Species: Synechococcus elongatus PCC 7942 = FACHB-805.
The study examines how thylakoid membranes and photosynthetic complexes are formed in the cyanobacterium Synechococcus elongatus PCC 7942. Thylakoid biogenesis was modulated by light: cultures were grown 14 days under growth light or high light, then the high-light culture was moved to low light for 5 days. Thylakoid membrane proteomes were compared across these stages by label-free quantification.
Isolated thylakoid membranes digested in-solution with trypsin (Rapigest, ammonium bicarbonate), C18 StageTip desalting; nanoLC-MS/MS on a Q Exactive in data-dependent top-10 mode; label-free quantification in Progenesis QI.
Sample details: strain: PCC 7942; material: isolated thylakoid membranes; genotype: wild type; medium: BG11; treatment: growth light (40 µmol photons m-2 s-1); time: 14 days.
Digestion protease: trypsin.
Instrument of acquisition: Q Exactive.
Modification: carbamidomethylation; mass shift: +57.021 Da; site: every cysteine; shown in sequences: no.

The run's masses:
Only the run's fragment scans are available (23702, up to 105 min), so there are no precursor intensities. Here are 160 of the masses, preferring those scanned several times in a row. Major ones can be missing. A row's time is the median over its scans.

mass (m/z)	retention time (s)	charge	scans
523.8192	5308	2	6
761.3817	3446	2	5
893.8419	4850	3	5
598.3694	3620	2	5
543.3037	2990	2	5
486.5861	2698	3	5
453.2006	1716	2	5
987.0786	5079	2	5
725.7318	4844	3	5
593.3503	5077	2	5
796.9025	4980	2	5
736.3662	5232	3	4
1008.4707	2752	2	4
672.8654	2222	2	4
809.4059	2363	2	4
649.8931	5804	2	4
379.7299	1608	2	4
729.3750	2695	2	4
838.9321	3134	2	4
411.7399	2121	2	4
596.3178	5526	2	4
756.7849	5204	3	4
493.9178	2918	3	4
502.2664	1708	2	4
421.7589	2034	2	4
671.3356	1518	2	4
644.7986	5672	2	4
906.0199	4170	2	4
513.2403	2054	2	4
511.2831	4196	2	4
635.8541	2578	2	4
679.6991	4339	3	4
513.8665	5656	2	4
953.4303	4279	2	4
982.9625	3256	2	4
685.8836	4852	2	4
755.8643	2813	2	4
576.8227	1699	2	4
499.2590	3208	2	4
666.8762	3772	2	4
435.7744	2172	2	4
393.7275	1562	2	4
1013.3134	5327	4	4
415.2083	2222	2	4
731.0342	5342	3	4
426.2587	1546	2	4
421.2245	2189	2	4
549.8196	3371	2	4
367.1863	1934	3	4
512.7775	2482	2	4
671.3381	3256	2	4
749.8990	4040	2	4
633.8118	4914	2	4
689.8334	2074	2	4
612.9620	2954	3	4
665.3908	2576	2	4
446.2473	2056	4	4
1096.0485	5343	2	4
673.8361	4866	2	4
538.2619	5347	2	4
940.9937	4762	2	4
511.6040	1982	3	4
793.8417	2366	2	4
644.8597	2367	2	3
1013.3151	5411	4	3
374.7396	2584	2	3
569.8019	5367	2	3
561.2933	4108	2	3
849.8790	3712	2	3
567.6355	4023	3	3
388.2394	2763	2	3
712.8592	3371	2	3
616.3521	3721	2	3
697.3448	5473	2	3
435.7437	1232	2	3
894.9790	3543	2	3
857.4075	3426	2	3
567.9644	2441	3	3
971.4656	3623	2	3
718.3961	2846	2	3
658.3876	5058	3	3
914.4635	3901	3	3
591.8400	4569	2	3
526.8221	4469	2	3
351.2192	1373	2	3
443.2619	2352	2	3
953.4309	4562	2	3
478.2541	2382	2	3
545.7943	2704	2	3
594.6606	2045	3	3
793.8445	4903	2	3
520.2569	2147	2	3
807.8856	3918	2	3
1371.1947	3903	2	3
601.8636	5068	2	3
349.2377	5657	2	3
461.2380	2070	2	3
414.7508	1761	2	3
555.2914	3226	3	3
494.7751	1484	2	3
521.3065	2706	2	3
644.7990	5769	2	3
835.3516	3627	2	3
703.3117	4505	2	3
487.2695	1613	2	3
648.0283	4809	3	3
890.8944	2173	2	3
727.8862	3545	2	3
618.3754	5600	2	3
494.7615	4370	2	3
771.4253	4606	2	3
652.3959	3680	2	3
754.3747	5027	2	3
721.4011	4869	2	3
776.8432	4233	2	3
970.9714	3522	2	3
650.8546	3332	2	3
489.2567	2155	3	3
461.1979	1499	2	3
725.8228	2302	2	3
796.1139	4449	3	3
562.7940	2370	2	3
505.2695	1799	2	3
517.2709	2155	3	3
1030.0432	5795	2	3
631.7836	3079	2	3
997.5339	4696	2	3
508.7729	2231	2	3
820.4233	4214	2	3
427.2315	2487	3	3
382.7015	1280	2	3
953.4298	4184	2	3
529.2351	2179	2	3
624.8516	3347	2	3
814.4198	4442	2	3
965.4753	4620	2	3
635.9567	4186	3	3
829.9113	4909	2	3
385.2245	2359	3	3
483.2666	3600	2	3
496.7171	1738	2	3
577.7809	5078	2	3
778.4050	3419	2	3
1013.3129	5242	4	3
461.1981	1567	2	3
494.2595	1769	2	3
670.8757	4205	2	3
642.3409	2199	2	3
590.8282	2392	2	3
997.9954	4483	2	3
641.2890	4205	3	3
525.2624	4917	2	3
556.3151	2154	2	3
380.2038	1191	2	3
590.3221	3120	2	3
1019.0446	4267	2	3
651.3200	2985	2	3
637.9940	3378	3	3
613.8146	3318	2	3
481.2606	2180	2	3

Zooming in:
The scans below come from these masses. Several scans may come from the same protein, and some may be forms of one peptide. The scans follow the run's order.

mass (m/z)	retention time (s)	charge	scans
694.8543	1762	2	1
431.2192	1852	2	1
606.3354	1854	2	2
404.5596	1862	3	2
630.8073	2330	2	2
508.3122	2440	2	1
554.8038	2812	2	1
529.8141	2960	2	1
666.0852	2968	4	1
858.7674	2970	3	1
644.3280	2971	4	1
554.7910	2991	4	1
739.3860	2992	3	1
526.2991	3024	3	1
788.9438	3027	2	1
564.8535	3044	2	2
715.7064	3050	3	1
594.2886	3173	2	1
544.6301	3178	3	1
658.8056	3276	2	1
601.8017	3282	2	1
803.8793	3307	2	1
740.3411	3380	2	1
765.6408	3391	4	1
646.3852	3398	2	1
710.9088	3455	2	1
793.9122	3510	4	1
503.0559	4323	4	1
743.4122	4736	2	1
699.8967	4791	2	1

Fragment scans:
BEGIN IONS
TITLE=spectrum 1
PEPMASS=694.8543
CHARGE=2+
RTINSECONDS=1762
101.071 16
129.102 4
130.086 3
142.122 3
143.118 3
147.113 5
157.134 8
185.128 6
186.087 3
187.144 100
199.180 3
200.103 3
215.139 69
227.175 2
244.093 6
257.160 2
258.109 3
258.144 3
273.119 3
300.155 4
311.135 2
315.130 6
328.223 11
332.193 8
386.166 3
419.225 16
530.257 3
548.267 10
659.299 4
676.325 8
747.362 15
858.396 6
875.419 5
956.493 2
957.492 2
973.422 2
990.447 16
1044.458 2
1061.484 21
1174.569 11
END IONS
Assignments:
y1 +K: 147.11
y3 +GQ: 332.19
y4 +S: 419.23
y5 +E: 548.27
y6 +Q: 676.33
y7 +A: 747.36
y8 +Q: 875.42
y9 +D: 990.45
y10 +A: 1061.48
y11 +L: 1174.57
b2 +TL: 215.14
b3 +L: 328.22
y1-H2O: 129.10
y1-NH3: 130.09
y2-H2O: 257.16
y2-NH3: 258.14
y5-H2O: 530.26
y6-NH3: 659.30
y8-NH3: 858.40
y9-NH3: 973.42
y10-NH3: 1044.46
a2: 187.14
int(LA-CO): 157.13
int(LA): 185.13
int(GQ): 186.09
int(LL-CO): 199.18
int(QA): 200.10
int(LL): 227.18
int(DQ): 244.09
int(QE): 258.11
int(SGQ): 273.12
int(LAD): 300.16
int(ADQ): 315.13
int(ADQA): 386.17
immonium Q: 101.07
Peptide call: TLLADQAQESGQK (confidence 0.99)
Protein: Uncharacterized protein (Synpcc7942_0013, Q31SC4)

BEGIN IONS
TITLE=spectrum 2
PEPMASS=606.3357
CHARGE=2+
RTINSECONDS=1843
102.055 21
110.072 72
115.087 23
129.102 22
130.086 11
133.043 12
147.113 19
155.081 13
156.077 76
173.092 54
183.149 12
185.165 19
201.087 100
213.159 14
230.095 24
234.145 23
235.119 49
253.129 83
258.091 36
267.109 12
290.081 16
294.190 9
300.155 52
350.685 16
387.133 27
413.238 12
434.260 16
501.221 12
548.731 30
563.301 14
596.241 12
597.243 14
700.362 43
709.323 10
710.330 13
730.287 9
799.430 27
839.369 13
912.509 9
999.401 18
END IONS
Assignments:
y1 +K: 147.11
y2 +S: 234.15
y4 +SL: 434.26
y5 +E: 563.30
y6 +H: 700.36
y6^2: 350.69
y7 +V: 799.43
y8 +L: 912.51
b2 +AE: 201.09
b3 +V: 300.16
b4 +L: 413.24
y1-H2O: 129.10
y1-NH3: 130.09
a2: 173.09
int(VL-CO): 185.17
int(VL): 213.16
int(HE): 267.11
immonium E: 102.06
immonium H: 110.07
Peptide call: AEVLVHESLSK (confidence 0.99)
Protein: Uncharacterized protein (Synpcc7942_0013, Q31SC4)

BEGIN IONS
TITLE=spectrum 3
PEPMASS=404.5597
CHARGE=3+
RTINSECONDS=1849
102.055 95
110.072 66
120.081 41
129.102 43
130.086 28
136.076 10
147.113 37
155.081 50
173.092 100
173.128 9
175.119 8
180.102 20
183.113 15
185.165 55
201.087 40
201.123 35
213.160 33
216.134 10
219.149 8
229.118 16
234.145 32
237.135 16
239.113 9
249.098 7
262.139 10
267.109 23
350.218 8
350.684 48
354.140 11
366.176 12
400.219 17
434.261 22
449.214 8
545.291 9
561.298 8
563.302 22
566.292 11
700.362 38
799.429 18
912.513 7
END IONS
Same neutral mass as scan 2, in a different charge state and at about the same time. Recurring here: that scan's y1, y2, y4, y5, y6, y6^2, y7 and y8.
Assignments:
y1 +K: 147.11
y2 +S: 234.15
y4 +SL: 434.26
y5 +E: 563.30
y6 +H: 700.36
y6^2: 350.68
y7 +V: 799.43
y7^2: 400.22
y8 +L: 912.51
b2 +AE: 201.09
y1-H2O: 129.10
y1-NH3: 130.09
y2-H2O: 216.13
y5-H2O: 545.29
a2: 173.09
int(SL-CO): 173.13
int(SL-H2O): 183.11
int(VL-CO): 185.17
int(SL): 201.12
int(VL): 213.16
int(EV): 229.12
int(VH): 237.14
int(HE-CO): 239.11
int(HE-H2O): 249.10
int(HE): 267.11
int(LVH): 350.22
int(HES): 354.14
int(VHE): 366.18
immonium E: 102.06
immonium H: 110.07
Peptide call: AEVLVHESLSK (confidence 0.99)
Protein: Uncharacterized protein (Synpcc7942_0013, Q31SC4)

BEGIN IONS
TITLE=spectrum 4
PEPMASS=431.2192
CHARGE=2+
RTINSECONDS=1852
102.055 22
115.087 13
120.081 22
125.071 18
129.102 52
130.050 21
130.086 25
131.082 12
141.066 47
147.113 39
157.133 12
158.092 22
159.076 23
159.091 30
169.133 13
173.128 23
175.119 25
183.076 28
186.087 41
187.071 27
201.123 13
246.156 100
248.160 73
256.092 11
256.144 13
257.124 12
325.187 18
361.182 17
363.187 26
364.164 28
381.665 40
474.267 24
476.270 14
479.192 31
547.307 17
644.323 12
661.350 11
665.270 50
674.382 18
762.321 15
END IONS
Assignments:
y1 +K: 147.11
y2 +T: 248.16
y3 +D: 363.19
y4 +L: 476.27
y5 +A: 547.31
y6 +N: 661.35
b1 +[+42.0106]-S: 130.05
y1-H2O: 129.10
y1-NH3: 130.09
y6-NH3: 644.32
b2-H2O: 183.08
a1: 102.06
int(ANA): 257.12
Peptide call: [+42.0106]-SANALDTK (confidence 0.99)
Protein: Uncharacterized protein (Synpcc7942_0013, Q31SC4)

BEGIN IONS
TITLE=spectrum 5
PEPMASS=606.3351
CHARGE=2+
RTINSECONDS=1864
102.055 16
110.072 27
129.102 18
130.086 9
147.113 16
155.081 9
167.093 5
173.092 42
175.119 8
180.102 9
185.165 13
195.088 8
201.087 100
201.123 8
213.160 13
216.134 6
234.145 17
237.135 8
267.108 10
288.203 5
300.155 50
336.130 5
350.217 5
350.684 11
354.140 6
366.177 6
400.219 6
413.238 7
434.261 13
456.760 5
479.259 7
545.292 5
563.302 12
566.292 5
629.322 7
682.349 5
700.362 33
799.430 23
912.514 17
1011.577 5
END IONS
Same precursor as scan 2 and at about the same time. Recurring here: that scan's y1, y2, y4, y5, y6, y6^2, y7 and y8.
Assignments:
y1 +K: 147.11
y2 +S: 234.15
y4 +SL: 434.26
y5 +E: 563.30
y6 +H: 700.36
y6^2: 350.68
y7 +V: 799.43
y7^2: 400.22
y8 +L: 912.51
y8^2: 456.76
y9 +V: 1011.58
b2 +AE: 201.09
b3 +V: 300.16
b4 +L: 413.24
y1-H2O: 129.10
y1-NH3: 130.09
y2-H2O: 216.13
y5-H2O: 545.29
y6-H2O: 682.35
a2: 173.09
int(VL-CO): 185.17
int(SL): 201.12
int(VL): 213.16
int(VH): 237.14
int(HE): 267.11
int(HES-H2O): 336.13
int(LVH): 350.22
int(HES): 354.14
int(VHE): 366.18
int(LVHE): 479.26
immonium E: 102.06
immonium H: 110.07
Peptide call: AEVLVHESLSK (confidence 0.99)
Protein: Uncharacterized protein (Synpcc7942_0013, Q31SC4)

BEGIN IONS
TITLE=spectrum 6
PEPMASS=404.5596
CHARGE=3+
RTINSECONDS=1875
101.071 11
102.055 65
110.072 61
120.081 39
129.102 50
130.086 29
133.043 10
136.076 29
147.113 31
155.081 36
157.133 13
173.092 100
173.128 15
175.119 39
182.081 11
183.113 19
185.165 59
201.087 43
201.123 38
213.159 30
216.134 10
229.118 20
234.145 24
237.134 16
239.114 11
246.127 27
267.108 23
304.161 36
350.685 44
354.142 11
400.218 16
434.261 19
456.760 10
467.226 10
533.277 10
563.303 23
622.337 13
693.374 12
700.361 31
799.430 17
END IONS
Same neutral mass as scan 2, in a different charge state. Shared peaks include scan 2's b2, y1, y2, y4, y5, y6, y6^2 and y7.
Assignments:
y1 +K: 147.11
y2 +S: 234.15
y4 +SL: 434.26
y5 +E: 563.30
y6 +H: 700.36
y6^2: 350.69
y7 +V: 799.43
y7^2: 400.22
y8^2 +L: 456.76
b2 +AE: 201.09
b10^2: 533.28
y1-H2O: 129.10
y1-NH3: 130.09
y2-H2O: 216.13
a2: 173.09
int(SL-CO): 173.13
int(SL-H2O): 183.11
int(VL-CO): 185.17
int(SL): 201.12
int(VL): 213.16
int(EV): 229.12
int(VH): 237.13
int(HE-CO): 239.11
int(HE): 267.11
int(HES): 354.14
int(HESL): 467.23
immonium E: 102.06
immonium H: 110.07
Peptide call: AEVLVHESLSK (confidence 0.99)
Protein: Uncharacterized protein (Synpcc7942_0013, Q31SC4)

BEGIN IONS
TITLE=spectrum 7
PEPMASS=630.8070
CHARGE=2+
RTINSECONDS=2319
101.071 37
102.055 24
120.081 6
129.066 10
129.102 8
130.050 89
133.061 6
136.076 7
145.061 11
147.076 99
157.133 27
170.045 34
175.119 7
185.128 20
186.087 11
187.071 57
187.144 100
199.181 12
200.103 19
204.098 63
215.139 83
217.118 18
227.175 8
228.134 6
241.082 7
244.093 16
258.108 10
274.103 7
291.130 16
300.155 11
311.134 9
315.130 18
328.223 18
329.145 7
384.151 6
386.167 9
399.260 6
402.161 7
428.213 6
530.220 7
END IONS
Against scan 1, the neutral mass is about 128.09 Da lighter. Recurring here: scan 1's b2 and b3. Shifted by that mass: that scan's y3 to 204.10 (y2 here), y4 to 291.13 (y3 here).
Assignments:
y1 +Q: 147.08
y2 +G: 204.10
y3 +S: 291.13
b2 +TL: 215.14
b3 +L: 328.22
b4 +A: 399.26
y1-H2O: 129.07
y1-NH3: 130.05
y2-H2O: 186.09
y2-NH3: 187.07
y3-NH3: 274.10
y4-H2O: 402.16
y5-H2O: 530.22
a2: 187.14
int(SG): 145.06
int(LA-CO): 157.13
int(LA): 185.13
int(LL-CO): 199.18
int(QA): 200.10
int(LL): 227.18
int(DQ): 244.09
int(QE): 258.11
int(LAD): 300.16
int(AQE-H2O): 311.13
int(ADQ): 315.13
int(AQE): 329.15
int(ADQA): 386.17
int(LADQ): 428.21
immonium Q: 101.07
immonium E: 102.06
Peptide call: TLLADQAQESGQ (confidence 0.99)
Protein: Uncharacterized protein (Synpcc7942_0013, Q31SC4)

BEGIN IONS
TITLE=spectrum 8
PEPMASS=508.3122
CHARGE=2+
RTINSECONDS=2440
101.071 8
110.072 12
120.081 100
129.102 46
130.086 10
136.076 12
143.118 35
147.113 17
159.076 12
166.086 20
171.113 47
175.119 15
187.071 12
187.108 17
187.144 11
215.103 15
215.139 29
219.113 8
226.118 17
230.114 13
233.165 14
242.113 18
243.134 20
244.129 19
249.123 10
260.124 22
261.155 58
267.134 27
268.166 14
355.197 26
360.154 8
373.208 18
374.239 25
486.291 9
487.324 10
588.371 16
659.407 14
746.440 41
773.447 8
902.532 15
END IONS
Assignments:
y1 +K: 147.11
y2 +N: 261.16
y3 +I: 374.24
y4 +L: 487.32
y5 +T: 588.37
y6 +A: 659.41
y7 +S: 746.44
y9 +GV: 902.53
b2 +LG: 171.11
y1-H2O: 129.10
y1-NH3: 130.09
y2-NH3: 244.13
a2: 143.12
int(SAT-H2O): 242.11
int(SAT): 260.12
int(SATL): 373.21
Peptide call: LGVSATLINK (confidence 0.99)
Protein: Uncharacterized protein (Synpcc7942_0013, Q31SC4)

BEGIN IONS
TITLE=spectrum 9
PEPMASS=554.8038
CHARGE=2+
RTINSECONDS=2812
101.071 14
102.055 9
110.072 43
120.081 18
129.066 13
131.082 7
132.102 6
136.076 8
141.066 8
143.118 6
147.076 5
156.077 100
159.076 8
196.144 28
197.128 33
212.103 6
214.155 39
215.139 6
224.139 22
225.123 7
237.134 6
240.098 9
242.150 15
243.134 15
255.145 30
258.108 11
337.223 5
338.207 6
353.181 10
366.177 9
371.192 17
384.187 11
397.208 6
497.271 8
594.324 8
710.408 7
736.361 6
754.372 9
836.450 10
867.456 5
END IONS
Assignments:
y1 +H: 156.08
y2 +V: 255.15
y3 +E: 384.19
y4 +L: 497.27
y6 +EQ: 754.37
y7 +I: 867.46
b2 +QL: 242.15
y2-H2O: 237.13
y3-H2O: 366.18
y6-H2O: 736.36
b2-H2O: 224.14
b2-NH3: 225.12
b3-H2O: 337.22
b3-NH3: 338.21
b5-H2O: 594.32
b7-H2O: 836.45
a1: 101.07
a2: 214.16
int(IE-CO): 215.14
int(EQ-H2O): 240.10
int(IE): 243.13
int(EQ): 258.11
int(IEQ-H2O): 353.18
int(IEQ): 371.19
immonium E: 102.06
immonium H: 110.07
Peptide call: QLIEQLEVH (confidence 0.99)
Protein: Uncharacterized protein (Synpcc7942_0013, Q31SC4)

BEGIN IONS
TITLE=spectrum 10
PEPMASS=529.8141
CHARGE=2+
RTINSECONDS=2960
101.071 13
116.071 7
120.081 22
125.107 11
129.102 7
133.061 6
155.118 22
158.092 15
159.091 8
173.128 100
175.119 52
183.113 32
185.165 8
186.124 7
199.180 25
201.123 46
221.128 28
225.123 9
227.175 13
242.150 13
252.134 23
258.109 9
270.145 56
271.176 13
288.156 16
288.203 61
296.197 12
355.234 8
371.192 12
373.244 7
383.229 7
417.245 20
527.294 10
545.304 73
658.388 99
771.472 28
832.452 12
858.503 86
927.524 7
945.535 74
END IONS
Assignments:
y1 +R: 175.12
y2 +I: 288.20
y3 +E: 417.25
y4 +Q: 545.30
y5 +L: 658.39
y6 +L: 771.47
y7 +S: 858.50
y8 +S: 945.54
b2 +LS: 201.12
b3 +S: 288.16
y1-NH3: 158.09
y2-NH3: 271.18
y4-H2O: 527.29
y8-H2O: 927.52
b2-H2O: 183.11
b3-H2O: 270.15
b4-H2O: 383.23
a2: 173.13
int(LL-CO): 199.18
int(LL): 227.18
int(LQ): 242.15
int(QE): 258.11
int(LLQ): 355.23
int(LQE): 371.19
immonium Q: 101.07
Peptide call: LSSLLQEIR (confidence 0.99)
Protein: Uncharacterized protein (Synpcc7942_0013, Q31SC4)

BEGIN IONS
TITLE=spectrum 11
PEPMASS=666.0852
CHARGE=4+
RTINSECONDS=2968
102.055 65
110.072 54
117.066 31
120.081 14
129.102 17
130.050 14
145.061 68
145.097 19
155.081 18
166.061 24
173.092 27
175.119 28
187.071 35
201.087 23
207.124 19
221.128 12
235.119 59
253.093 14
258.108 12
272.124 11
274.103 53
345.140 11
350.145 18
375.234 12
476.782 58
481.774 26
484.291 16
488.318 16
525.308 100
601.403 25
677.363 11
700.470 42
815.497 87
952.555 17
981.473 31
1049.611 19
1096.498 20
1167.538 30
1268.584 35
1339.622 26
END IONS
Assignments:
y1 +R: 175.12
y3 +SL: 375.23
y4 +L: 488.32
y5 +L: 601.40
y6 +V: 700.47
y7 +D: 815.50
y8 +H: 952.56
y8^2: 476.78
y9 +P: 1049.61
y9^2: 525.31
y18^3: 677.36
b2 +SG: 145.06
b3 +E: 274.10
b4 +A: 345.14
a2: 117.07
int(AT-CO): 145.10
int(AT-H2O): 155.08
int(AT): 173.09
int(GE): 187.07
int(EA): 201.09
int(PH-CO): 207.12
int(PH): 235.12
int(HD): 253.09
int(EQ): 258.11
int(DPH): 350.15
immonium E: 102.06
immonium H: 110.07
Peptide call: SGEATADGQGRPLEQDPHDVLLSLR (confidence 0.99)
Protein: Uncharacterized protein (Synpcc7942_0013, Q31SC4)

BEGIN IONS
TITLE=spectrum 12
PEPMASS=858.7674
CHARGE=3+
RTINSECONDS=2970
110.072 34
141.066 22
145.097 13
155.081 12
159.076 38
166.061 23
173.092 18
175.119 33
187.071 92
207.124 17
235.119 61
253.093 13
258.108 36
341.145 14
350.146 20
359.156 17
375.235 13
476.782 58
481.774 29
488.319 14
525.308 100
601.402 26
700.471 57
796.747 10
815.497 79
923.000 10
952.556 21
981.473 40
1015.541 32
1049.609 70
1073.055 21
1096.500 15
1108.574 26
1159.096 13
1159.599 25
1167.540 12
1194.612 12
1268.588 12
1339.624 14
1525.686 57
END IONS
Compared with scan 11, the neutral mass is about 87.03 Da lighter. Recurring here: that scan's y4, y5, y6, y7, y8, y8^2, y9 and y9^2. Shifted by that mass: that scan's b3 to 187.07 (b2 here), b4 to 258.11 (b3 here).
Assignments:
y1 +R: 175.12
y3 +SL: 375.24
y4 +L: 488.32
y5 +L: 601.40
y6 +V: 700.47
y7 +D: 815.50
y8 +H: 952.56
y8^2: 476.78
y9 +P: 1049.61
y9^2: 525.31
y16^2: 923.00
y18^2 +GQ: 1015.54
y19^2 +D: 1073.06
y20^2 +A: 1108.57
y21^2 +T: 1159.10
y22^2 +A: 1194.61
y22^3: 796.75
b2 +GE: 187.07
b3 +A: 258.11
b4 +T: 359.16
b15: 1525.69
b4-H2O: 341.15
a2: 159.08
int(AT-CO): 145.10
int(AT-H2O): 155.08
int(AT): 173.09
int(PH-CO): 207.12
int(PH): 235.12
int(HD): 253.09
int(DPH): 350.15
immonium H: 110.07
y21^2 iso1: 1159.60
Peptide call: GEATADGQGRPLEQDPHDVLLSLR (confidence 0.99)
Protein: Uncharacterized protein (Synpcc7942_0013, Q31SC4)

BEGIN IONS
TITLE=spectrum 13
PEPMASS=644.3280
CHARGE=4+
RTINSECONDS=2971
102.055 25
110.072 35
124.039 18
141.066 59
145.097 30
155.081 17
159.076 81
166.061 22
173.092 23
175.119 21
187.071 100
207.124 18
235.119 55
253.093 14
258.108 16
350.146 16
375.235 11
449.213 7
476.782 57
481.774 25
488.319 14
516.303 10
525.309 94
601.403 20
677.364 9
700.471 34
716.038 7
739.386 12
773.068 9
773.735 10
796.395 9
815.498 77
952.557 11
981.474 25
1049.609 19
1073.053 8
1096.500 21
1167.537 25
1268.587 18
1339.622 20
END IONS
Same neutral mass as scan 12, at another charge and at about the same time. The peaks in common include scan 12's y5, y6, y7, y8, y8^2, y9, y9^2 and y19^2.
Assignments:
y1 +R: 175.12
y3 +SL: 375.24
y4 +L: 488.32
y5 +L: 601.40
y6 +V: 700.47
y7 +D: 815.50
y8 +H: 952.56
y8^2: 476.78
y9 +P: 1049.61
y9^2: 525.31
y18^3: 677.36
y19^2 +D: 1073.05
y20^3 +A: 739.39
y21^3 +T: 773.07
b2 +GE: 187.07
b3 +A: 258.11
y9-H2O^2: 516.30
a2: 159.08
int(AT-CO): 145.10
int(AT-H2O): 155.08
int(AT): 173.09
int(PH-CO): 207.12
int(PH): 235.12
int(HD): 253.09
int(DPH): 350.15
int(PHDV): 449.21
immonium E: 102.06
immonium H: 110.07
Peptide call: GEATADGQGRPLEQDPHDVLLSLR (confidence 0.99)
Protein: Uncharacterized protein (Synpcc7942_0013, Q31SC4)

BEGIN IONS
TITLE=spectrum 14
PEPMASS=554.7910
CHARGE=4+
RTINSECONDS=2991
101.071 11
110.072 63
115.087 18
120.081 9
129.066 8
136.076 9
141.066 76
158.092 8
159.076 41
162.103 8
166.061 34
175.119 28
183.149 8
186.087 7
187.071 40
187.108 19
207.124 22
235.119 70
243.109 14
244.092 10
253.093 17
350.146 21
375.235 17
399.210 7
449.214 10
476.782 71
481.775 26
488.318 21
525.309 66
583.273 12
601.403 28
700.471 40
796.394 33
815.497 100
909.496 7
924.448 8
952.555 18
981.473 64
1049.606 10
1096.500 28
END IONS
Against scan 12, the neutral mass is about 358.15 Da lighter. Recurring here: scan 12's y4, y5, y6, y7, y8, y8^2, y9 and y9^2.
Assignments:
y1 +R: 175.12
y3 +SL: 375.24
y4 +L: 488.32
y5 +L: 601.40
y6 +V: 700.47
y7 +D: 815.50
y8 +H: 952.56
y8^2: 476.78
y9 +P: 1049.61
y9^2: 525.31
b2 +AD: 187.07
b3 +G: 244.09
b9: 924.45
y1-NH3: 158.09
a2: 159.08
int(GQ): 186.09
int(PH-CO): 207.12
int(PH): 235.12
int(GQG): 243.11
int(HD): 253.09
int(DPH): 350.15
int(GQGR): 399.21
int(PHDV): 449.21
int(PLEQD): 583.27
immonium Q: 101.07
immonium H: 110.07
Peptide call: ADGQGRPLEQDPHDVLLSLR (confidence 0.99)
Protein: Uncharacterized protein (Synpcc7942_0013, Q31SC4)

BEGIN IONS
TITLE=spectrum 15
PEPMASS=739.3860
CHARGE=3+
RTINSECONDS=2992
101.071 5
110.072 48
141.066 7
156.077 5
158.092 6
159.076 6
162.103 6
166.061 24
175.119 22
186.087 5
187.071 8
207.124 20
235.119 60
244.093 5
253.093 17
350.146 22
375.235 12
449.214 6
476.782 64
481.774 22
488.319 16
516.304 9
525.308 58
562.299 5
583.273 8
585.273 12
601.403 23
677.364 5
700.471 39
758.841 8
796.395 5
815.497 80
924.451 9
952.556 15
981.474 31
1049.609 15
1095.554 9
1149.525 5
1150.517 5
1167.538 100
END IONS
The same neutral mass as scan 14, at another charge and at about the same time. The peaks in common include scan 14's y4, y5, y6, y7, y8, y8^2, y9 and y9^2.
Assignments:
y1 +R: 175.12
y3 +SL: 375.24
y4 +L: 488.32
y5 +L: 601.40
y6 +V: 700.47
y7 +D: 815.50
y8 +H: 952.56
y8^2: 476.78
y9 +P: 1049.61
y9^2: 525.31
y18^3: 677.36
b2 +AD: 187.07
b3 +G: 244.09
b6 +QGR: 585.27
b9 +PLE: 924.45
b11 +QD: 1167.54
b14^2 +PHD: 758.84
y1-NH3: 158.09
y9-H2O^2: 516.30
b11-H2O: 1149.53
b11-NH3: 1150.52
a2: 159.08
int(GQ): 186.09
int(PH-CO): 207.12
int(PH): 235.12
int(HD): 253.09
int(DPH): 350.15
int(PHDV): 449.21
int(PHDVL): 562.30
int(PLEQD): 583.27
immonium Q: 101.07
immonium H: 110.07
Peptide call: ADGQGRPLEQDPHDVLLSLR (confidence 0.99)
Protein: Uncharacterized protein (Synpcc7942_0013, Q31SC4)

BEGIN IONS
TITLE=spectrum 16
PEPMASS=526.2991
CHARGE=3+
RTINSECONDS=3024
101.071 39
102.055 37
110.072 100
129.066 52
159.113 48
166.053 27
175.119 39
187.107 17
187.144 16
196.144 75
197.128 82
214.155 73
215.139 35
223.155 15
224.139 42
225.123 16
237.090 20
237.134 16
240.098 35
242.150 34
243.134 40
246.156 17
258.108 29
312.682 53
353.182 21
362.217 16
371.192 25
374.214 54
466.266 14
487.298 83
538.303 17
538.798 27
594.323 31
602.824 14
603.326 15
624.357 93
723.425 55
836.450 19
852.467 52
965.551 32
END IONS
Against scan 9, this peptide measures about 468.28 Da heavier. Shared peaks include that scan's b2. Moved by the same mass: that scan's y1 to 624.36 (y5 here), y2 to 723.43 (y6 here), y3 to 852.47 (y7 here), y4 to 965.55 (y8 here).
Assignments:
y1 +R: 175.12
y2 +A: 246.16
y3 +Q: 374.21
y4 +I: 487.30
y5 +H: 624.36
y5^2: 312.68
y6 +V: 723.43
y6^2: 362.22
y7 +E: 852.47
y8 +L: 965.55
b2 +QL: 242.15
y9-H2O^2: 538.30
y9-NH3^2: 538.80
y10-H2O^2: 602.82
b2-H2O: 224.14
b2-NH3: 225.12
b4-H2O: 466.27
b5-H2O: 594.32
b7-H2O: 836.45
a1: 101.07
a2: 214.16
int(IE-CO): 215.14
int(VH): 237.13
int(EQ-H2O): 240.10
int(IE): 243.13
int(EQ): 258.11
int(IEQ-H2O): 353.18
int(IEQ): 371.19
immonium E: 102.06
immonium H: 110.07
y10-H2O^2 iso1: 603.33
Peptide call: QLIEQLEVHIQAR (confidence 0.98)
Protein: Uncharacterized protein (Synpcc7942_0013, Q31SC4)

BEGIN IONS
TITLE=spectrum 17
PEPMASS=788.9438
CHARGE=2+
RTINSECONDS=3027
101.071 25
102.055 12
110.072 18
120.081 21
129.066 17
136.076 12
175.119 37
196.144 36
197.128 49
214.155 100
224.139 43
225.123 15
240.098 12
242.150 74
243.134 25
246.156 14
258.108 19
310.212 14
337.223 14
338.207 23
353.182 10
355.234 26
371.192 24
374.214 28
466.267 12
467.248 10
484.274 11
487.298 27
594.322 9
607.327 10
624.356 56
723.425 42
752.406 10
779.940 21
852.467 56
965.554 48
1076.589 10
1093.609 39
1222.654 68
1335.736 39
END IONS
Same neutral mass as scan 16, at another charge and at about the same time. The peaks in common include scan 16's y1, y2, y3, y4, y5, y6, y7 and y8.
Assignments:
y1 +R: 175.12
y2 +A: 246.16
y3 +Q: 374.21
y4 +I: 487.30
y5 +H: 624.36
y6 +V: 723.43
y7 +E: 852.47
y8 +L: 965.55
y9 +Q: 1093.61
y10 +E: 1222.65
y11 +I: 1335.74
b2 +QL: 242.15
b3 +I: 355.23
b4 +E: 484.27
y5-NH3: 607.33
y9-NH3: 1076.59
b2-H2O: 224.14
b2-NH3: 225.12
b3-H2O: 337.22
b3-NH3: 338.21
b4-H2O: 466.27
b4-NH3: 467.25
b5-H2O: 594.32
a1: 101.07
a2: 214.16
prec-H2O^2: 779.94
int(EQ-H2O): 240.10
int(IE): 243.13
int(EQ): 258.11
int(IEQ-H2O): 353.18
int(IEQ): 371.19
immonium E: 102.06
immonium H: 110.07
Peptide call: QLIEQLEVHIQAR (confidence 0.99)
Protein: Uncharacterized protein (Synpcc7942_0013, Q31SC4)

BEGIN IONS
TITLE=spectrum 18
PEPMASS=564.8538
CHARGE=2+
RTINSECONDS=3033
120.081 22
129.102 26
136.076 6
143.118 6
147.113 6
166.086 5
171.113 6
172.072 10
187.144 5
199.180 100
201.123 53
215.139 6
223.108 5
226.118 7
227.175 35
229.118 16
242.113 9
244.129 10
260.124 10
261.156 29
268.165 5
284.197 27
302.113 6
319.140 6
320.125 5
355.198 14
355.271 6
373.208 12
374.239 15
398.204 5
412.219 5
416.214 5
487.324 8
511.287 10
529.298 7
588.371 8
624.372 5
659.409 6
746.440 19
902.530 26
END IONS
Against scan 8, this peptide measures about 113.08 Da heavier. Recurring here: that scan's y1, y2, y3, y4, y5, y6, y7 and y9. Moved by the same mass: that scan's b2 to 284.20 (b3 here).
Assignments:
y1 +K: 147.11
y2 +N: 261.16
y3 +I: 374.24
y4 +L: 487.32
y5 +T: 588.37
y6 +A: 659.41
y7 +S: 746.44
y9 +GV: 902.53
b2 +LL: 227.18
b3 +G: 284.20
y1-H2O: 129.10
y2-NH3: 244.13
b7-H2O: 624.37
a2: 199.18
int(LG-CO): 143.12
int(LG): 171.11
int(TL-CO): 187.14
int(TL): 215.14
int(SAT-H2O): 242.11
int(SAT): 260.12
int(SATL): 373.21
Peptide call: LLGVSATLINK (confidence 0.99)
Protein: Uncharacterized protein (Synpcc7942_0013, Q31SC4)

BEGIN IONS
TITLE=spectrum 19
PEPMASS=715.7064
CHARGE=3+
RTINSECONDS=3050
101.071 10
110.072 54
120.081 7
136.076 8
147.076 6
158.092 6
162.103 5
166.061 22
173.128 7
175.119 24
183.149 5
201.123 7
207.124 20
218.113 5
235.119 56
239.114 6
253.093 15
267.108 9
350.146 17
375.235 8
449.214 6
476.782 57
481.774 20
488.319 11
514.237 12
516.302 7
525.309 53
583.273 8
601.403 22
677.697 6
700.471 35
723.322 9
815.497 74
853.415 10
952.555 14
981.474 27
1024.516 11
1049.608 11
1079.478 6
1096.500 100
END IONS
Compared with scan 14, this peptide measures about 71.04 Da lighter. The peaks in common include that scan's y4, y5, y6, y7, y8, y8^2, y9 and y9^2. Shifted by that mass: scan 14's b9 to 853.42 (b8 here).
Assignments:
y1 +R: 175.12
y3 +SL: 375.24
y4 +L: 488.32
y5 +L: 601.40
y6 +V: 700.47
y7 +D: 815.50
y8 +H: 952.56
y8^2: 476.78
y9 +P: 1049.61
y9^2: 525.31
b5: 514.24
b8 +PLE: 853.42
b9 +Q: 981.47
b10 +D: 1096.50
b13^2 +PHD: 723.32
y1-NH3: 158.09
y9-H2O^2: 516.30
b10-NH3: 1079.48
int(LS-CO): 173.13
int(LS): 201.12
int(PH-CO): 207.12
int(PH): 235.12
int(HD): 253.09
int(DPH): 350.15
int(PHDV): 449.21
int(PLEQD): 583.27
immonium Q: 101.07
immonium H: 110.07
Peptide call: DGQGRPLEQDPHDVLLSLR (confidence 0.99)
Protein: Uncharacterized protein (Synpcc7942_0013, Q31SC4)

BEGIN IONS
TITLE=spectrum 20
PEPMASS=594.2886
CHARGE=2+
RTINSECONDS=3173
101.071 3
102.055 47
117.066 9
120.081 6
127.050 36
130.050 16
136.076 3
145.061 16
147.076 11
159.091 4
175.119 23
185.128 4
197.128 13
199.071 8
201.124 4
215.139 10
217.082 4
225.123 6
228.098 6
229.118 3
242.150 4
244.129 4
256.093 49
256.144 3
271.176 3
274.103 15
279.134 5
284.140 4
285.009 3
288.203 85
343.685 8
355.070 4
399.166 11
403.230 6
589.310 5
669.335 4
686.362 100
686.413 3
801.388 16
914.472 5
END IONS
Assignments:
y1 +R: 175.12
y2 +I: 288.20
y3 +D: 403.23
y4 +W: 589.31
y5 +P: 686.36
y5^2: 343.69
y6 +D: 801.39
y7 +I: 914.47
b2 +GS: 145.06
b3 +E: 274.10
y2-NH3: 271.18
y5-NH3: 669.34
b2-H2O: 127.05
b3-H2O: 256.09
a2: 117.07
int(SE-H2O): 199.07
int(ID-CO): 201.12
int(SE): 217.08
int(ID): 229.12
int(PW-CO): 256.14
int(PW): 284.14
int(DPW): 399.17
immonium E: 102.06
immonium W: 159.09
Peptide call: GSEIDPWDIR (confidence 0.99)
Protein: Uncharacterized protein (Synpcc7942_0013, Q31SC4)

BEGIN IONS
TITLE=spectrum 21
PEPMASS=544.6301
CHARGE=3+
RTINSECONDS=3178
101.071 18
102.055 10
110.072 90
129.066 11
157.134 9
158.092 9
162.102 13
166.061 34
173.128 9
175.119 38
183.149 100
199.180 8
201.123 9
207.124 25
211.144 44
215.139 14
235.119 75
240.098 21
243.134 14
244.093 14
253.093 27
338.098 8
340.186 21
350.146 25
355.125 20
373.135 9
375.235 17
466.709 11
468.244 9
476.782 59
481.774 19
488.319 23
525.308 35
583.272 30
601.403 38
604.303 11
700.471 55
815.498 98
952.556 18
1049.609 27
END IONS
Compared with scan 19, this peptide measures about 513.23 Da lighter. The peaks in common include scan 19's y4, y5, y6, y7, y8, y8^2, y9 and y9^2. Moved by the same mass, divided by the ion's charge: that scan's b8 to 340.19 (b3 here), b9 to 468.24 (b4 here), b10 to 583.27 (b5 here), b13^2 to 466.71 (b8^2 here).
Assignments:
y1 +R: 175.12
y3 +SL: 375.24
y4 +L: 488.32
y5 +L: 601.40
y6 +V: 700.47
y7 +D: 815.50
y8 +H: 952.56
y8^2: 476.78
y9 +P: 1049.61
y9^2: 525.31
b2 +PL: 211.14
b3 +E: 340.19
b4 +Q: 468.24
b5 +D: 583.27
b8^2 +PHD: 466.71
y1-NH3: 158.09
a2: 183.15
int(LS-CO): 173.13
int(LS): 201.12
int(PH-CO): 207.12
int(LE-CO): 215.14
int(PH): 235.12
int(LE): 243.13
int(QD): 244.09
int(HD): 253.09
int(DPH): 350.15
int(EQD-H2O): 355.13
int(EQD): 373.14
immonium Q: 101.07
immonium E: 102.06
immonium H: 110.07
Peptide call: PLEQDPHDVLLSLR (confidence 0.99)
Protein: Uncharacterized protein (Synpcc7942_0013, Q31SC4)

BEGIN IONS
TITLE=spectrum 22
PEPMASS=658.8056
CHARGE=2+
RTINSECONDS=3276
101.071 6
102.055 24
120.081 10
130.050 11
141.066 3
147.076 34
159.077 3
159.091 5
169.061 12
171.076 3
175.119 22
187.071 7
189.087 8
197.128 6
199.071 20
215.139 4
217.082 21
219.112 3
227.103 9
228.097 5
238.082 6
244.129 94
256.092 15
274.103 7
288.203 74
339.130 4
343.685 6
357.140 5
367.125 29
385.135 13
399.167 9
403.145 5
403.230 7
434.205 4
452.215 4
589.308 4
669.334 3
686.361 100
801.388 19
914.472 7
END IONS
Compared with scan 20, the neutral mass is about 129.03 Da heavier. The peaks in common include scan 20's y1, y2, y3, y4, y5, y5^2, y6 and y7. Shifted by that mass: that scan's b3 to 403.15 (b4 here).
Assignments:
y1 +R: 175.12
y2 +I: 288.20
y3 +D: 403.23
y4 +W: 589.31
y5 +P: 686.36
y5^2: 343.69
y6 +D: 801.39
y7 +I: 914.47
b2 +EG: 187.07
b3 +S: 274.10
b4 +E: 403.15
y5-NH3: 669.33
b2-H2O: 169.06
b3-H2O: 256.09
b4-H2O: 385.14
a1: 102.06
a2: 159.08
int(SE-CO): 189.09
int(SE-H2O): 199.07
int(SE): 217.08
int(DPW): 399.17
immonium W: 159.09
Peptide call: EGSEIDPWDIR (confidence 0.90)
Protein: Uncharacterized protein (Synpcc7942_0013, Q31SC4)

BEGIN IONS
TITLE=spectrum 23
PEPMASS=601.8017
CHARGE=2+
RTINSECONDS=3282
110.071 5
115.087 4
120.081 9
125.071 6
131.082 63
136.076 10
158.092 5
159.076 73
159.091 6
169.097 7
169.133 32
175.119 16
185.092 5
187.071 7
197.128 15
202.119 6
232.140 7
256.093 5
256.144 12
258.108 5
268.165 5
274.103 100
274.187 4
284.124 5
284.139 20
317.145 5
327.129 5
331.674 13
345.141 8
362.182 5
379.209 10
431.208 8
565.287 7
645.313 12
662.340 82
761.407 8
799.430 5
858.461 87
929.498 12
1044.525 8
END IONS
Assignments:
y1 +R: 175.12
y2 +G: 232.14
y3 +F: 379.21
y4 +W: 565.29
y5 +P: 662.34
y5^2: 331.67
y6 +V: 761.41
y7 +P: 858.46
y8 +A: 929.50
y9 +D: 1044.53
b2 +SA: 159.08
b3 +D: 274.10
b4 +A: 345.14
y1-NH3: 158.09
y3-NH3: 362.18
y5-NH3: 645.31
b3-H2O: 256.09
b4-H2O: 327.13
a2: 131.08
a4: 317.15
int(AP): 169.10
int(PV-CO): 169.13
int(AD): 187.07
int(PV): 197.13
int(PW-CO): 256.14
int(ADA): 258.11
int(APV): 268.17
int(DAP): 284.12
int(PW): 284.14
int(PWF): 431.21
immonium F: 120.08
immonium W: 159.09
Peptide call: SADAPVPWFGR (confidence 0.99)
Protein: Uncharacterized protein (Synpcc7942_0013, Q31SC4)

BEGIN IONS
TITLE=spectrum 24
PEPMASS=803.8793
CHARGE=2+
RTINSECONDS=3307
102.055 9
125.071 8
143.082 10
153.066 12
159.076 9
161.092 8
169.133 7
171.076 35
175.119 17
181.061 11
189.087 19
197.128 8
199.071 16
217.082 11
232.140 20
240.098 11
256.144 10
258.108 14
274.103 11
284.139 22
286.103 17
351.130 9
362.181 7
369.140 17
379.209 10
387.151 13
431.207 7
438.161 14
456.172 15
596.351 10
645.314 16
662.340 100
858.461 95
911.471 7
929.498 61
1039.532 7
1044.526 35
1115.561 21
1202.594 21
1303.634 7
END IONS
Relative to scan 23, the neutral mass is about 404.16 Da heavier. Shared peaks include scan 23's y1, y2, y3, y5, y7, y8 and y9.
Assignments:
y1 +R: 175.12
y2 +G: 232.14
y3 +F: 379.21
y5 +PW: 662.34
y7 +PV: 858.46
y8 +A: 929.50
y9 +D: 1044.53
y10 +A: 1115.56
y11 +S: 1202.59
y12 +T: 1303.63
b2 +ES: 217.08
y3-NH3: 362.18
y5-NH3: 645.31
b2-H2O: 199.07
b3-H2O: 286.10
b4-H2O: 387.15
a1: 102.06
a2: 189.09
int(SA): 159.08
int(PV-CO): 169.13
int(PV): 197.13
int(PW-CO): 256.14
int(ADA): 258.11
int(SAD): 274.10
int(PW): 284.14
int(PWF): 431.21
Peptide call: ESSTSADAPVPWFGR (confidence 0.99)
Protein: Uncharacterized protein (Synpcc7942_0013, Q31SC4)

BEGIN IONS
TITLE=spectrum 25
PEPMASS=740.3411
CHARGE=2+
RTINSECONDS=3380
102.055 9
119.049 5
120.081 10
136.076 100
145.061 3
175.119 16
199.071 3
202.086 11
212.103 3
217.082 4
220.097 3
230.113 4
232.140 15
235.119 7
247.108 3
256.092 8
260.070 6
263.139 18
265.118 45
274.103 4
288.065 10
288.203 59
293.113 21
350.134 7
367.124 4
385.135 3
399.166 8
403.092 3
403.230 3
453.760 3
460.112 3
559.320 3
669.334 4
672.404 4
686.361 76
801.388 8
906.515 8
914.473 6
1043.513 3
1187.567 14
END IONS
Compared with scan 22, this peptide measures about 163.07 Da heavier. The peaks in common include scan 22's y1, y2, y3, y5, y6 and y7. Moved by the same mass: that scan's b2 to 350.13 (b3 here).
Assignments:
y1 +R: 175.12
y2 +I: 288.20
y3 +D: 403.23
y5 +PW: 686.36
y6 +D: 801.39
y7 +I: 914.47
y8 +E: 1043.51
y10 +GS: 1187.57
b2 +YE: 293.11
b3 +G: 350.13
y5-NH3: 669.33
a2: 265.12
int(GS): 145.06
int(SE-H2O): 199.07
int(SE): 217.08
int(EGS-H2O): 256.09
int(EGS): 274.10
int(DPW): 399.17
immonium E: 102.06
immonium Y: 136.08
Peptide call: YEGSEIDPWDIR (confidence 0.99)
Protein: Uncharacterized protein (Synpcc7942_0013, Q31SC4)

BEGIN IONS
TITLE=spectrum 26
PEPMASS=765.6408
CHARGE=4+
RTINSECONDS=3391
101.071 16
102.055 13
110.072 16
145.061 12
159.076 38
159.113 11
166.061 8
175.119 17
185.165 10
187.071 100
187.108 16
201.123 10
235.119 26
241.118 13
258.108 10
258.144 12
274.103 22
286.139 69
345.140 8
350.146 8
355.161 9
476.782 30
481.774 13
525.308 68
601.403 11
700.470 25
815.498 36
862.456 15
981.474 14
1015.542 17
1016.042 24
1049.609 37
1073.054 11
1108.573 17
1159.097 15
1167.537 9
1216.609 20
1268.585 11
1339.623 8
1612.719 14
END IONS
Against scan 11, the neutral mass is about 398.22 Da heavier. Shared peaks include that scan's y1, y5, y6, y7, y8^2, y9 and y9^2.
Assignments:
y1 +R: 175.12
y5: 601.40
y6 +V: 700.47
y7 +D: 815.50
y8^2 +H: 476.78
y9 +P: 1049.61
y9^2: 525.31
y18^2: 1015.54
y19^2 +D: 1073.05
y20^2 +A: 1108.57
y21^2 +T: 1159.10
b2 +DA: 187.07
b3 +V: 286.14
a2: 159.08
a3: 258.14
int(SG): 145.06
int(LS): 201.12
int(PH): 235.12
int(EQ): 258.11
int(SGE): 274.10
int(SGEA): 345.14
int(DPH): 350.15
immonium Q: 101.07
immonium E: 102.06
immonium H: 110.07
y18^2 iso1: 1016.04
Peptide call: DAVLSGEATADGQGRPLEQDPHDVLLSLR (confidence 0.90)
Protein: Uncharacterized protein (Synpcc7942_0013, Q31SC4)

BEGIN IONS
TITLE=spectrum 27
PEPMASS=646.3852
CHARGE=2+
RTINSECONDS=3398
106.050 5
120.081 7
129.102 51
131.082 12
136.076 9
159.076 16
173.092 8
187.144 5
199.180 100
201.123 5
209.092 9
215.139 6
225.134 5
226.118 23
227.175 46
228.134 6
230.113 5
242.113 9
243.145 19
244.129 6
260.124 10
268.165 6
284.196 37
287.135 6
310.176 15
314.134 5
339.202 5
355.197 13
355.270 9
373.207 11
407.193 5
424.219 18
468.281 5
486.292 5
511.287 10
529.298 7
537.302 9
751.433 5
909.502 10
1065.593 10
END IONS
Compared with scan 18, this peptide measures about 163.06 Da heavier. Recurring here: scan 18's b2 and b3. Shifted by that mass: that scan's y1 to 310.18 (y2 here), y2 to 424.22 (y3 here), y3 to 537.30 (y4 here), y5 to 751.43 (y6 here), y7 to 909.50 (y8 here).
Assignments:
y2 +KY: 310.18
y3 +N: 424.22
y4 +I: 537.30
y6 +TL: 751.43
y8 +SA: 909.50
y10 +GV: 1065.59
b2 +LL: 227.18
b3 +G: 284.20
y3-NH3: 407.19
a2: 199.18
int(SA-CO): 131.08
int(SA): 159.08
int(AT): 173.09
int(TL-CO): 187.14
int(TL): 215.14
int(GVS-H2O): 226.12
int(IN): 228.13
int(SAT-H2O): 242.11
int(NK): 243.15
int(GVS): 244.13
int(SAT): 260.12
int(SATL): 373.21
immonium Y: 136.08
Peptide call: LLGVSATLINKY (confidence 0.99)
Protein: Uncharacterized protein (Synpcc7942_0013, Q31SC4)

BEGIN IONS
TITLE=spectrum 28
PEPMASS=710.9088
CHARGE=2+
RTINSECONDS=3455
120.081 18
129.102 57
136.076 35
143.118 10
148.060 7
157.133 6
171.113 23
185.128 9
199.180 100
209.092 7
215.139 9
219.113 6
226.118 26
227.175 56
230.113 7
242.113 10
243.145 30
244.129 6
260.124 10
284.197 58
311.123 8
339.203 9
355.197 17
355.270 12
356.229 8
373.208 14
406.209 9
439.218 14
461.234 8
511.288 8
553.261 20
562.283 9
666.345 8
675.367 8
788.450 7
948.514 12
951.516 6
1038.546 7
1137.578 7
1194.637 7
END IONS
Compared with scan 27, the neutral mass is about 129.05 Da heavier. Recurring here: scan 27's b2 and b3. Moved by the same mass: that scan's y2 to 439.22 (y3 here), y3 to 553.26 (y4 here), y4 to 666.35 (y5 here), y8 to 1038.55 (y9 here), y10 to 1194.64 (y11 here).
Assignments:
y1 +E: 148.06
y2 +Y: 311.12
y3 +K: 439.22
y4 +N: 553.26
y5 +I: 666.35
y8 +ATL: 951.52
y9 +S: 1038.55
y11 +GV: 1194.64
b2 +LL: 227.18
b3 +G: 284.20
a2: 199.18
int(LG-CO): 143.12
int(LG): 171.11
int(TL): 215.14
int(GVS-H2O): 226.12
int(SAT-H2O): 242.11
int(NK): 243.15
int(GVS): 244.13
int(SAT): 260.12
int(INK): 356.23
int(SATL): 373.21
int(NKY): 406.21
immonium Y: 136.08
Peptide call: LLGVSATLINKYE (confidence 0.99)
Protein: Uncharacterized protein (Synpcc7942_0013, Q31SC4)

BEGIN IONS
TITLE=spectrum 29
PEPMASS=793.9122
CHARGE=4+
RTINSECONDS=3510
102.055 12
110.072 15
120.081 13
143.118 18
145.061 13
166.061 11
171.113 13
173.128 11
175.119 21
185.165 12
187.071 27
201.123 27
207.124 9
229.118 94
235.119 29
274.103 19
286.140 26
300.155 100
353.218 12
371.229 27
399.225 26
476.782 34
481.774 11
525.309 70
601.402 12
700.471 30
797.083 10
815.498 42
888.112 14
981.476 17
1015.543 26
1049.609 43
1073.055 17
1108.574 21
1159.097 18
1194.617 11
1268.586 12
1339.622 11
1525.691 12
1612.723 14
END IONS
Relative to scan 26, the neutral mass is about 113.09 Da heavier. The peaks in common include that scan's y7, y8^2, y9, y9^2, y18^2, y19^2, y20^2 and y21^2. Moved by the same mass: scan 26's b2 to 300.16 (b3 here), b3 to 399.23 (b4 here).
Assignments:
y1 +R: 175.12
y5: 601.40
y6 +V: 700.47
y7 +D: 815.50
y8^2 +H: 476.78
y9 +P: 1049.61
y9^2: 525.31
y18^2: 1015.54
y19^2 +D: 1073.06
y20^2 +A: 1108.57
y21^2 +T: 1159.10
y22^2 +A: 1194.62
b2 +LD: 229.12
b3 +A: 300.16
b4 +V: 399.23
a2: 201.12
a4: 371.23
int(AV-CO): 143.12
int(SG): 145.06
int(AV): 171.11
int(DA): 187.07
int(PH-CO): 207.12
int(PH): 235.12
int(SGE): 274.10
int(DAV): 286.14
immonium E: 102.06
immonium H: 110.07
Peptide call: LDAVLSGEATADGQGRPLEQDPHDVLLSLR (confidence 0.90)
Protein: Uncharacterized protein (Synpcc7942_0013, Q31SC4)

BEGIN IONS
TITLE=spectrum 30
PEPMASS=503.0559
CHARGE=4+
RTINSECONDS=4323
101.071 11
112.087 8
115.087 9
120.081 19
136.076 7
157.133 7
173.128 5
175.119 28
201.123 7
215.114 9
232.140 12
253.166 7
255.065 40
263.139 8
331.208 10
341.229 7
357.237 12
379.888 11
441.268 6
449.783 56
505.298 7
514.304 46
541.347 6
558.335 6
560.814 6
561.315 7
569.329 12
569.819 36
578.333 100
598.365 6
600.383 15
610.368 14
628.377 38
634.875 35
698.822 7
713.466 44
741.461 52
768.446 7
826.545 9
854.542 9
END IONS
Assignments:
y1 +R: 175.12
y2 +G: 232.14
y3 +V: 331.21
y5 +NL: 558.34
y8^2 +IRA: 449.78
y9^2 +E: 514.30
y10^2 +Q: 578.33
y11^2 +L: 634.88
b3 +ALR: 341.23
b5 +LS: 541.35
b6 +S: 628.38
b7 +L: 741.46
b8 +L: 854.54
y2-NH3: 215.11
y7-NH3: 768.45
y8-NH3^2: 441.27
y9-H2O^2: 505.30
y10-H2O^2: 569.33
y10-NH3^2: 569.82
b6-H2O: 610.37
a2: 157.13
a6: 600.38
a7: 713.47
a8: 826.55
int(LS-CO): 173.13
int(LS): 201.12
immonium Q: 101.07
immonium R-NH3: 112.09
Peptide call: ALRLSSLLQEIRANLVGR (confidence 0.99)
Protein: Uncharacterized protein (Synpcc7942_0013, Q31SC4)

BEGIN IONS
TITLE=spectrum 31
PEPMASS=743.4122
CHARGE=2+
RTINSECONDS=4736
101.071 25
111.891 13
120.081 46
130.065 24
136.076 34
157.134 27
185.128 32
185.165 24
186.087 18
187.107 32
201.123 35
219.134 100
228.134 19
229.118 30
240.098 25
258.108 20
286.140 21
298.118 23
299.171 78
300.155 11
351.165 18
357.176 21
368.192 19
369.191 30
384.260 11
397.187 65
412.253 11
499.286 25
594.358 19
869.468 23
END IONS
Assignments:
y2 +LS: 219.13
b2 +LA: 185.13
b3 +N: 299.17
b4 +L: 412.25
b5 +S: 499.29
b8 +LEQ: 869.47
y2-H2O: 201.12
b6-H2O: 594.36
a2: 157.13
a4: 384.26
int(AN): 186.09
int(NL): 228.13
int(LD): 229.12
int(EQ-H2O): 240.10
int(EQ): 258.11
int(DAV): 286.14
int(LDA): 300.16
int(QLD): 357.18
immonium Q: 101.07
Peptide call: LANLSLEQLDAVLS (confidence 0.90)
Protein: Uncharacterized protein (Synpcc7942_0013, Q31SC4)

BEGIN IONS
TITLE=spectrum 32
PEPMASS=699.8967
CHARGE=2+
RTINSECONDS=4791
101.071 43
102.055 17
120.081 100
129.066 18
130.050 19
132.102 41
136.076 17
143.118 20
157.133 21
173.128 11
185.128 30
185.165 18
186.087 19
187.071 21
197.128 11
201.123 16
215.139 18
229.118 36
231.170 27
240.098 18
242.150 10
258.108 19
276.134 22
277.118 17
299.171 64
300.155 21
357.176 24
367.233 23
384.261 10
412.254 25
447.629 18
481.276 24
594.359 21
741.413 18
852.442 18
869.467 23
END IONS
Relative to scan 31, the neutral mass is about 87.03 Da lighter. Recurring here: scan 31's b2, b3, b4 and b8. Shifted by that mass: scan 31's y2 to 132.10 (y1 here).
Assignments:
y1 +L: 132.10
y2 +V: 231.17
b2 +LA: 185.13
b3 +N: 299.17
b4 +L: 412.25
b7 +SLE: 741.41
b8 +Q: 869.47
b5-H2O: 481.28
b6-H2O: 594.36
b8-NH3: 852.44
a2: 157.13
a4: 384.26
int(LDA): 300.16
int(QLD): 357.18
immonium Q: 101.07
immonium E: 102.06
Peptide call: LANLSLEQLDAVL (confidence 0.99)
Protein: Uncharacterized protein (Synpcc7942_0013, Q31SC4)

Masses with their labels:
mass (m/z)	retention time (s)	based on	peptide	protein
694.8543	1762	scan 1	TLLADQAQESGQK	Uncharacterized protein (Q31SC4)
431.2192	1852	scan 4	[+42.0106]-SANALDTK	Uncharacterized protein (Q31SC4)
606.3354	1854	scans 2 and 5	AEVLVHESLSK	Uncharacterized protein (Q31SC4)
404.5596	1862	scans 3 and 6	AEVLVHESLSK	Uncharacterized protein (Q31SC4)
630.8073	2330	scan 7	TLLADQAQESGQ	Uncharacterized protein (Q31SC4)
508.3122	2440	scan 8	LGVSATLINK	Uncharacterized protein (Q31SC4)
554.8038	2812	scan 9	QLIEQLEVH	Uncharacterized protein (Q31SC4)
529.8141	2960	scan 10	LSSLLQEIR	Uncharacterized protein (Q31SC4)
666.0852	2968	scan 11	SGEATADGQGRPLEQDPHDVLLSLR	Uncharacterized protein (Q31SC4)
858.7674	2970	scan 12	GEATADGQGRPLEQDPHDVLLSLR	Uncharacterized protein (Q31SC4)
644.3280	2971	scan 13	GEATADGQGRPLEQDPHDVLLSLR	Uncharacterized protein (Q31SC4)
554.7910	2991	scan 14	ADGQGRPLEQDPHDVLLSLR	Uncharacterized protein (Q31SC4)
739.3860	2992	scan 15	ADGQGRPLEQDPHDVLLSLR	Uncharacterized protein (Q31SC4)
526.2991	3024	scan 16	QLIEQLEVHIQAR	Uncharacterized protein (Q31SC4)
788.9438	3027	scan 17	QLIEQLEVHIQAR	Uncharacterized protein (Q31SC4)
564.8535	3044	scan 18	LLGVSATLINK	Uncharacterized protein (Q31SC4)
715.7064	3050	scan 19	DGQGRPLEQDPHDVLLSLR	Uncharacterized protein (Q31SC4)
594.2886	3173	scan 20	GSEIDPWDIR	Uncharacterized protein (Q31SC4)
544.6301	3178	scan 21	PLEQDPHDVLLSLR	Uncharacterized protein (Q31SC4)
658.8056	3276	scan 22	EGSEIDPWDIR	Uncharacterized protein (Q31SC4)
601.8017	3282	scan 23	SADAPVPWFGR	Uncharacterized protein (Q31SC4)
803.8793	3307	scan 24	ESSTSADAPVPWFGR	Uncharacterized protein (Q31SC4)
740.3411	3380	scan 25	YEGSEIDPWDIR	Uncharacterized protein (Q31SC4)
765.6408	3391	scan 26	DAVLSGEATADGQGRPLEQDPHDVLLSLR	Uncharacterized protein (Q31SC4)
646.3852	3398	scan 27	LLGVSATLINKY	Uncharacterized protein (Q31SC4)
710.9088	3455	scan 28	LLGVSATLINKYE	Uncharacterized protein (Q31SC4)
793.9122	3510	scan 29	LDAVLSGEATADGQGRPLEQDPHDVLLSLR	Uncharacterized protein (Q31SC4)
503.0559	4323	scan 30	ALRLSSLLQEIRANLVGR	Uncharacterized protein (Q31SC4)
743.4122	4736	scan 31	LANLSLEQLDAVLS	Uncharacterized protein (Q31SC4)
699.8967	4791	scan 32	LANLSLEQLDAVL	Uncharacterized protein (Q31SC4)

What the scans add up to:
- Scans 1, 2, 3, 4, 5, 6, 7, 8, 9, 10, 11, 12, 13, 14, 15, 16, 17, 18, 19, 20, 21, 22, 23, 24, 25, 26, 27, 28, 29, 30, 31 and 32: 26 peptides of Uncharacterized protein (Synpcc7942_0013, Q31SC4). These scans cover residues 2-9, 14-31, 37-47, 53-75, 85-150 and 154-166 of its 235 residues.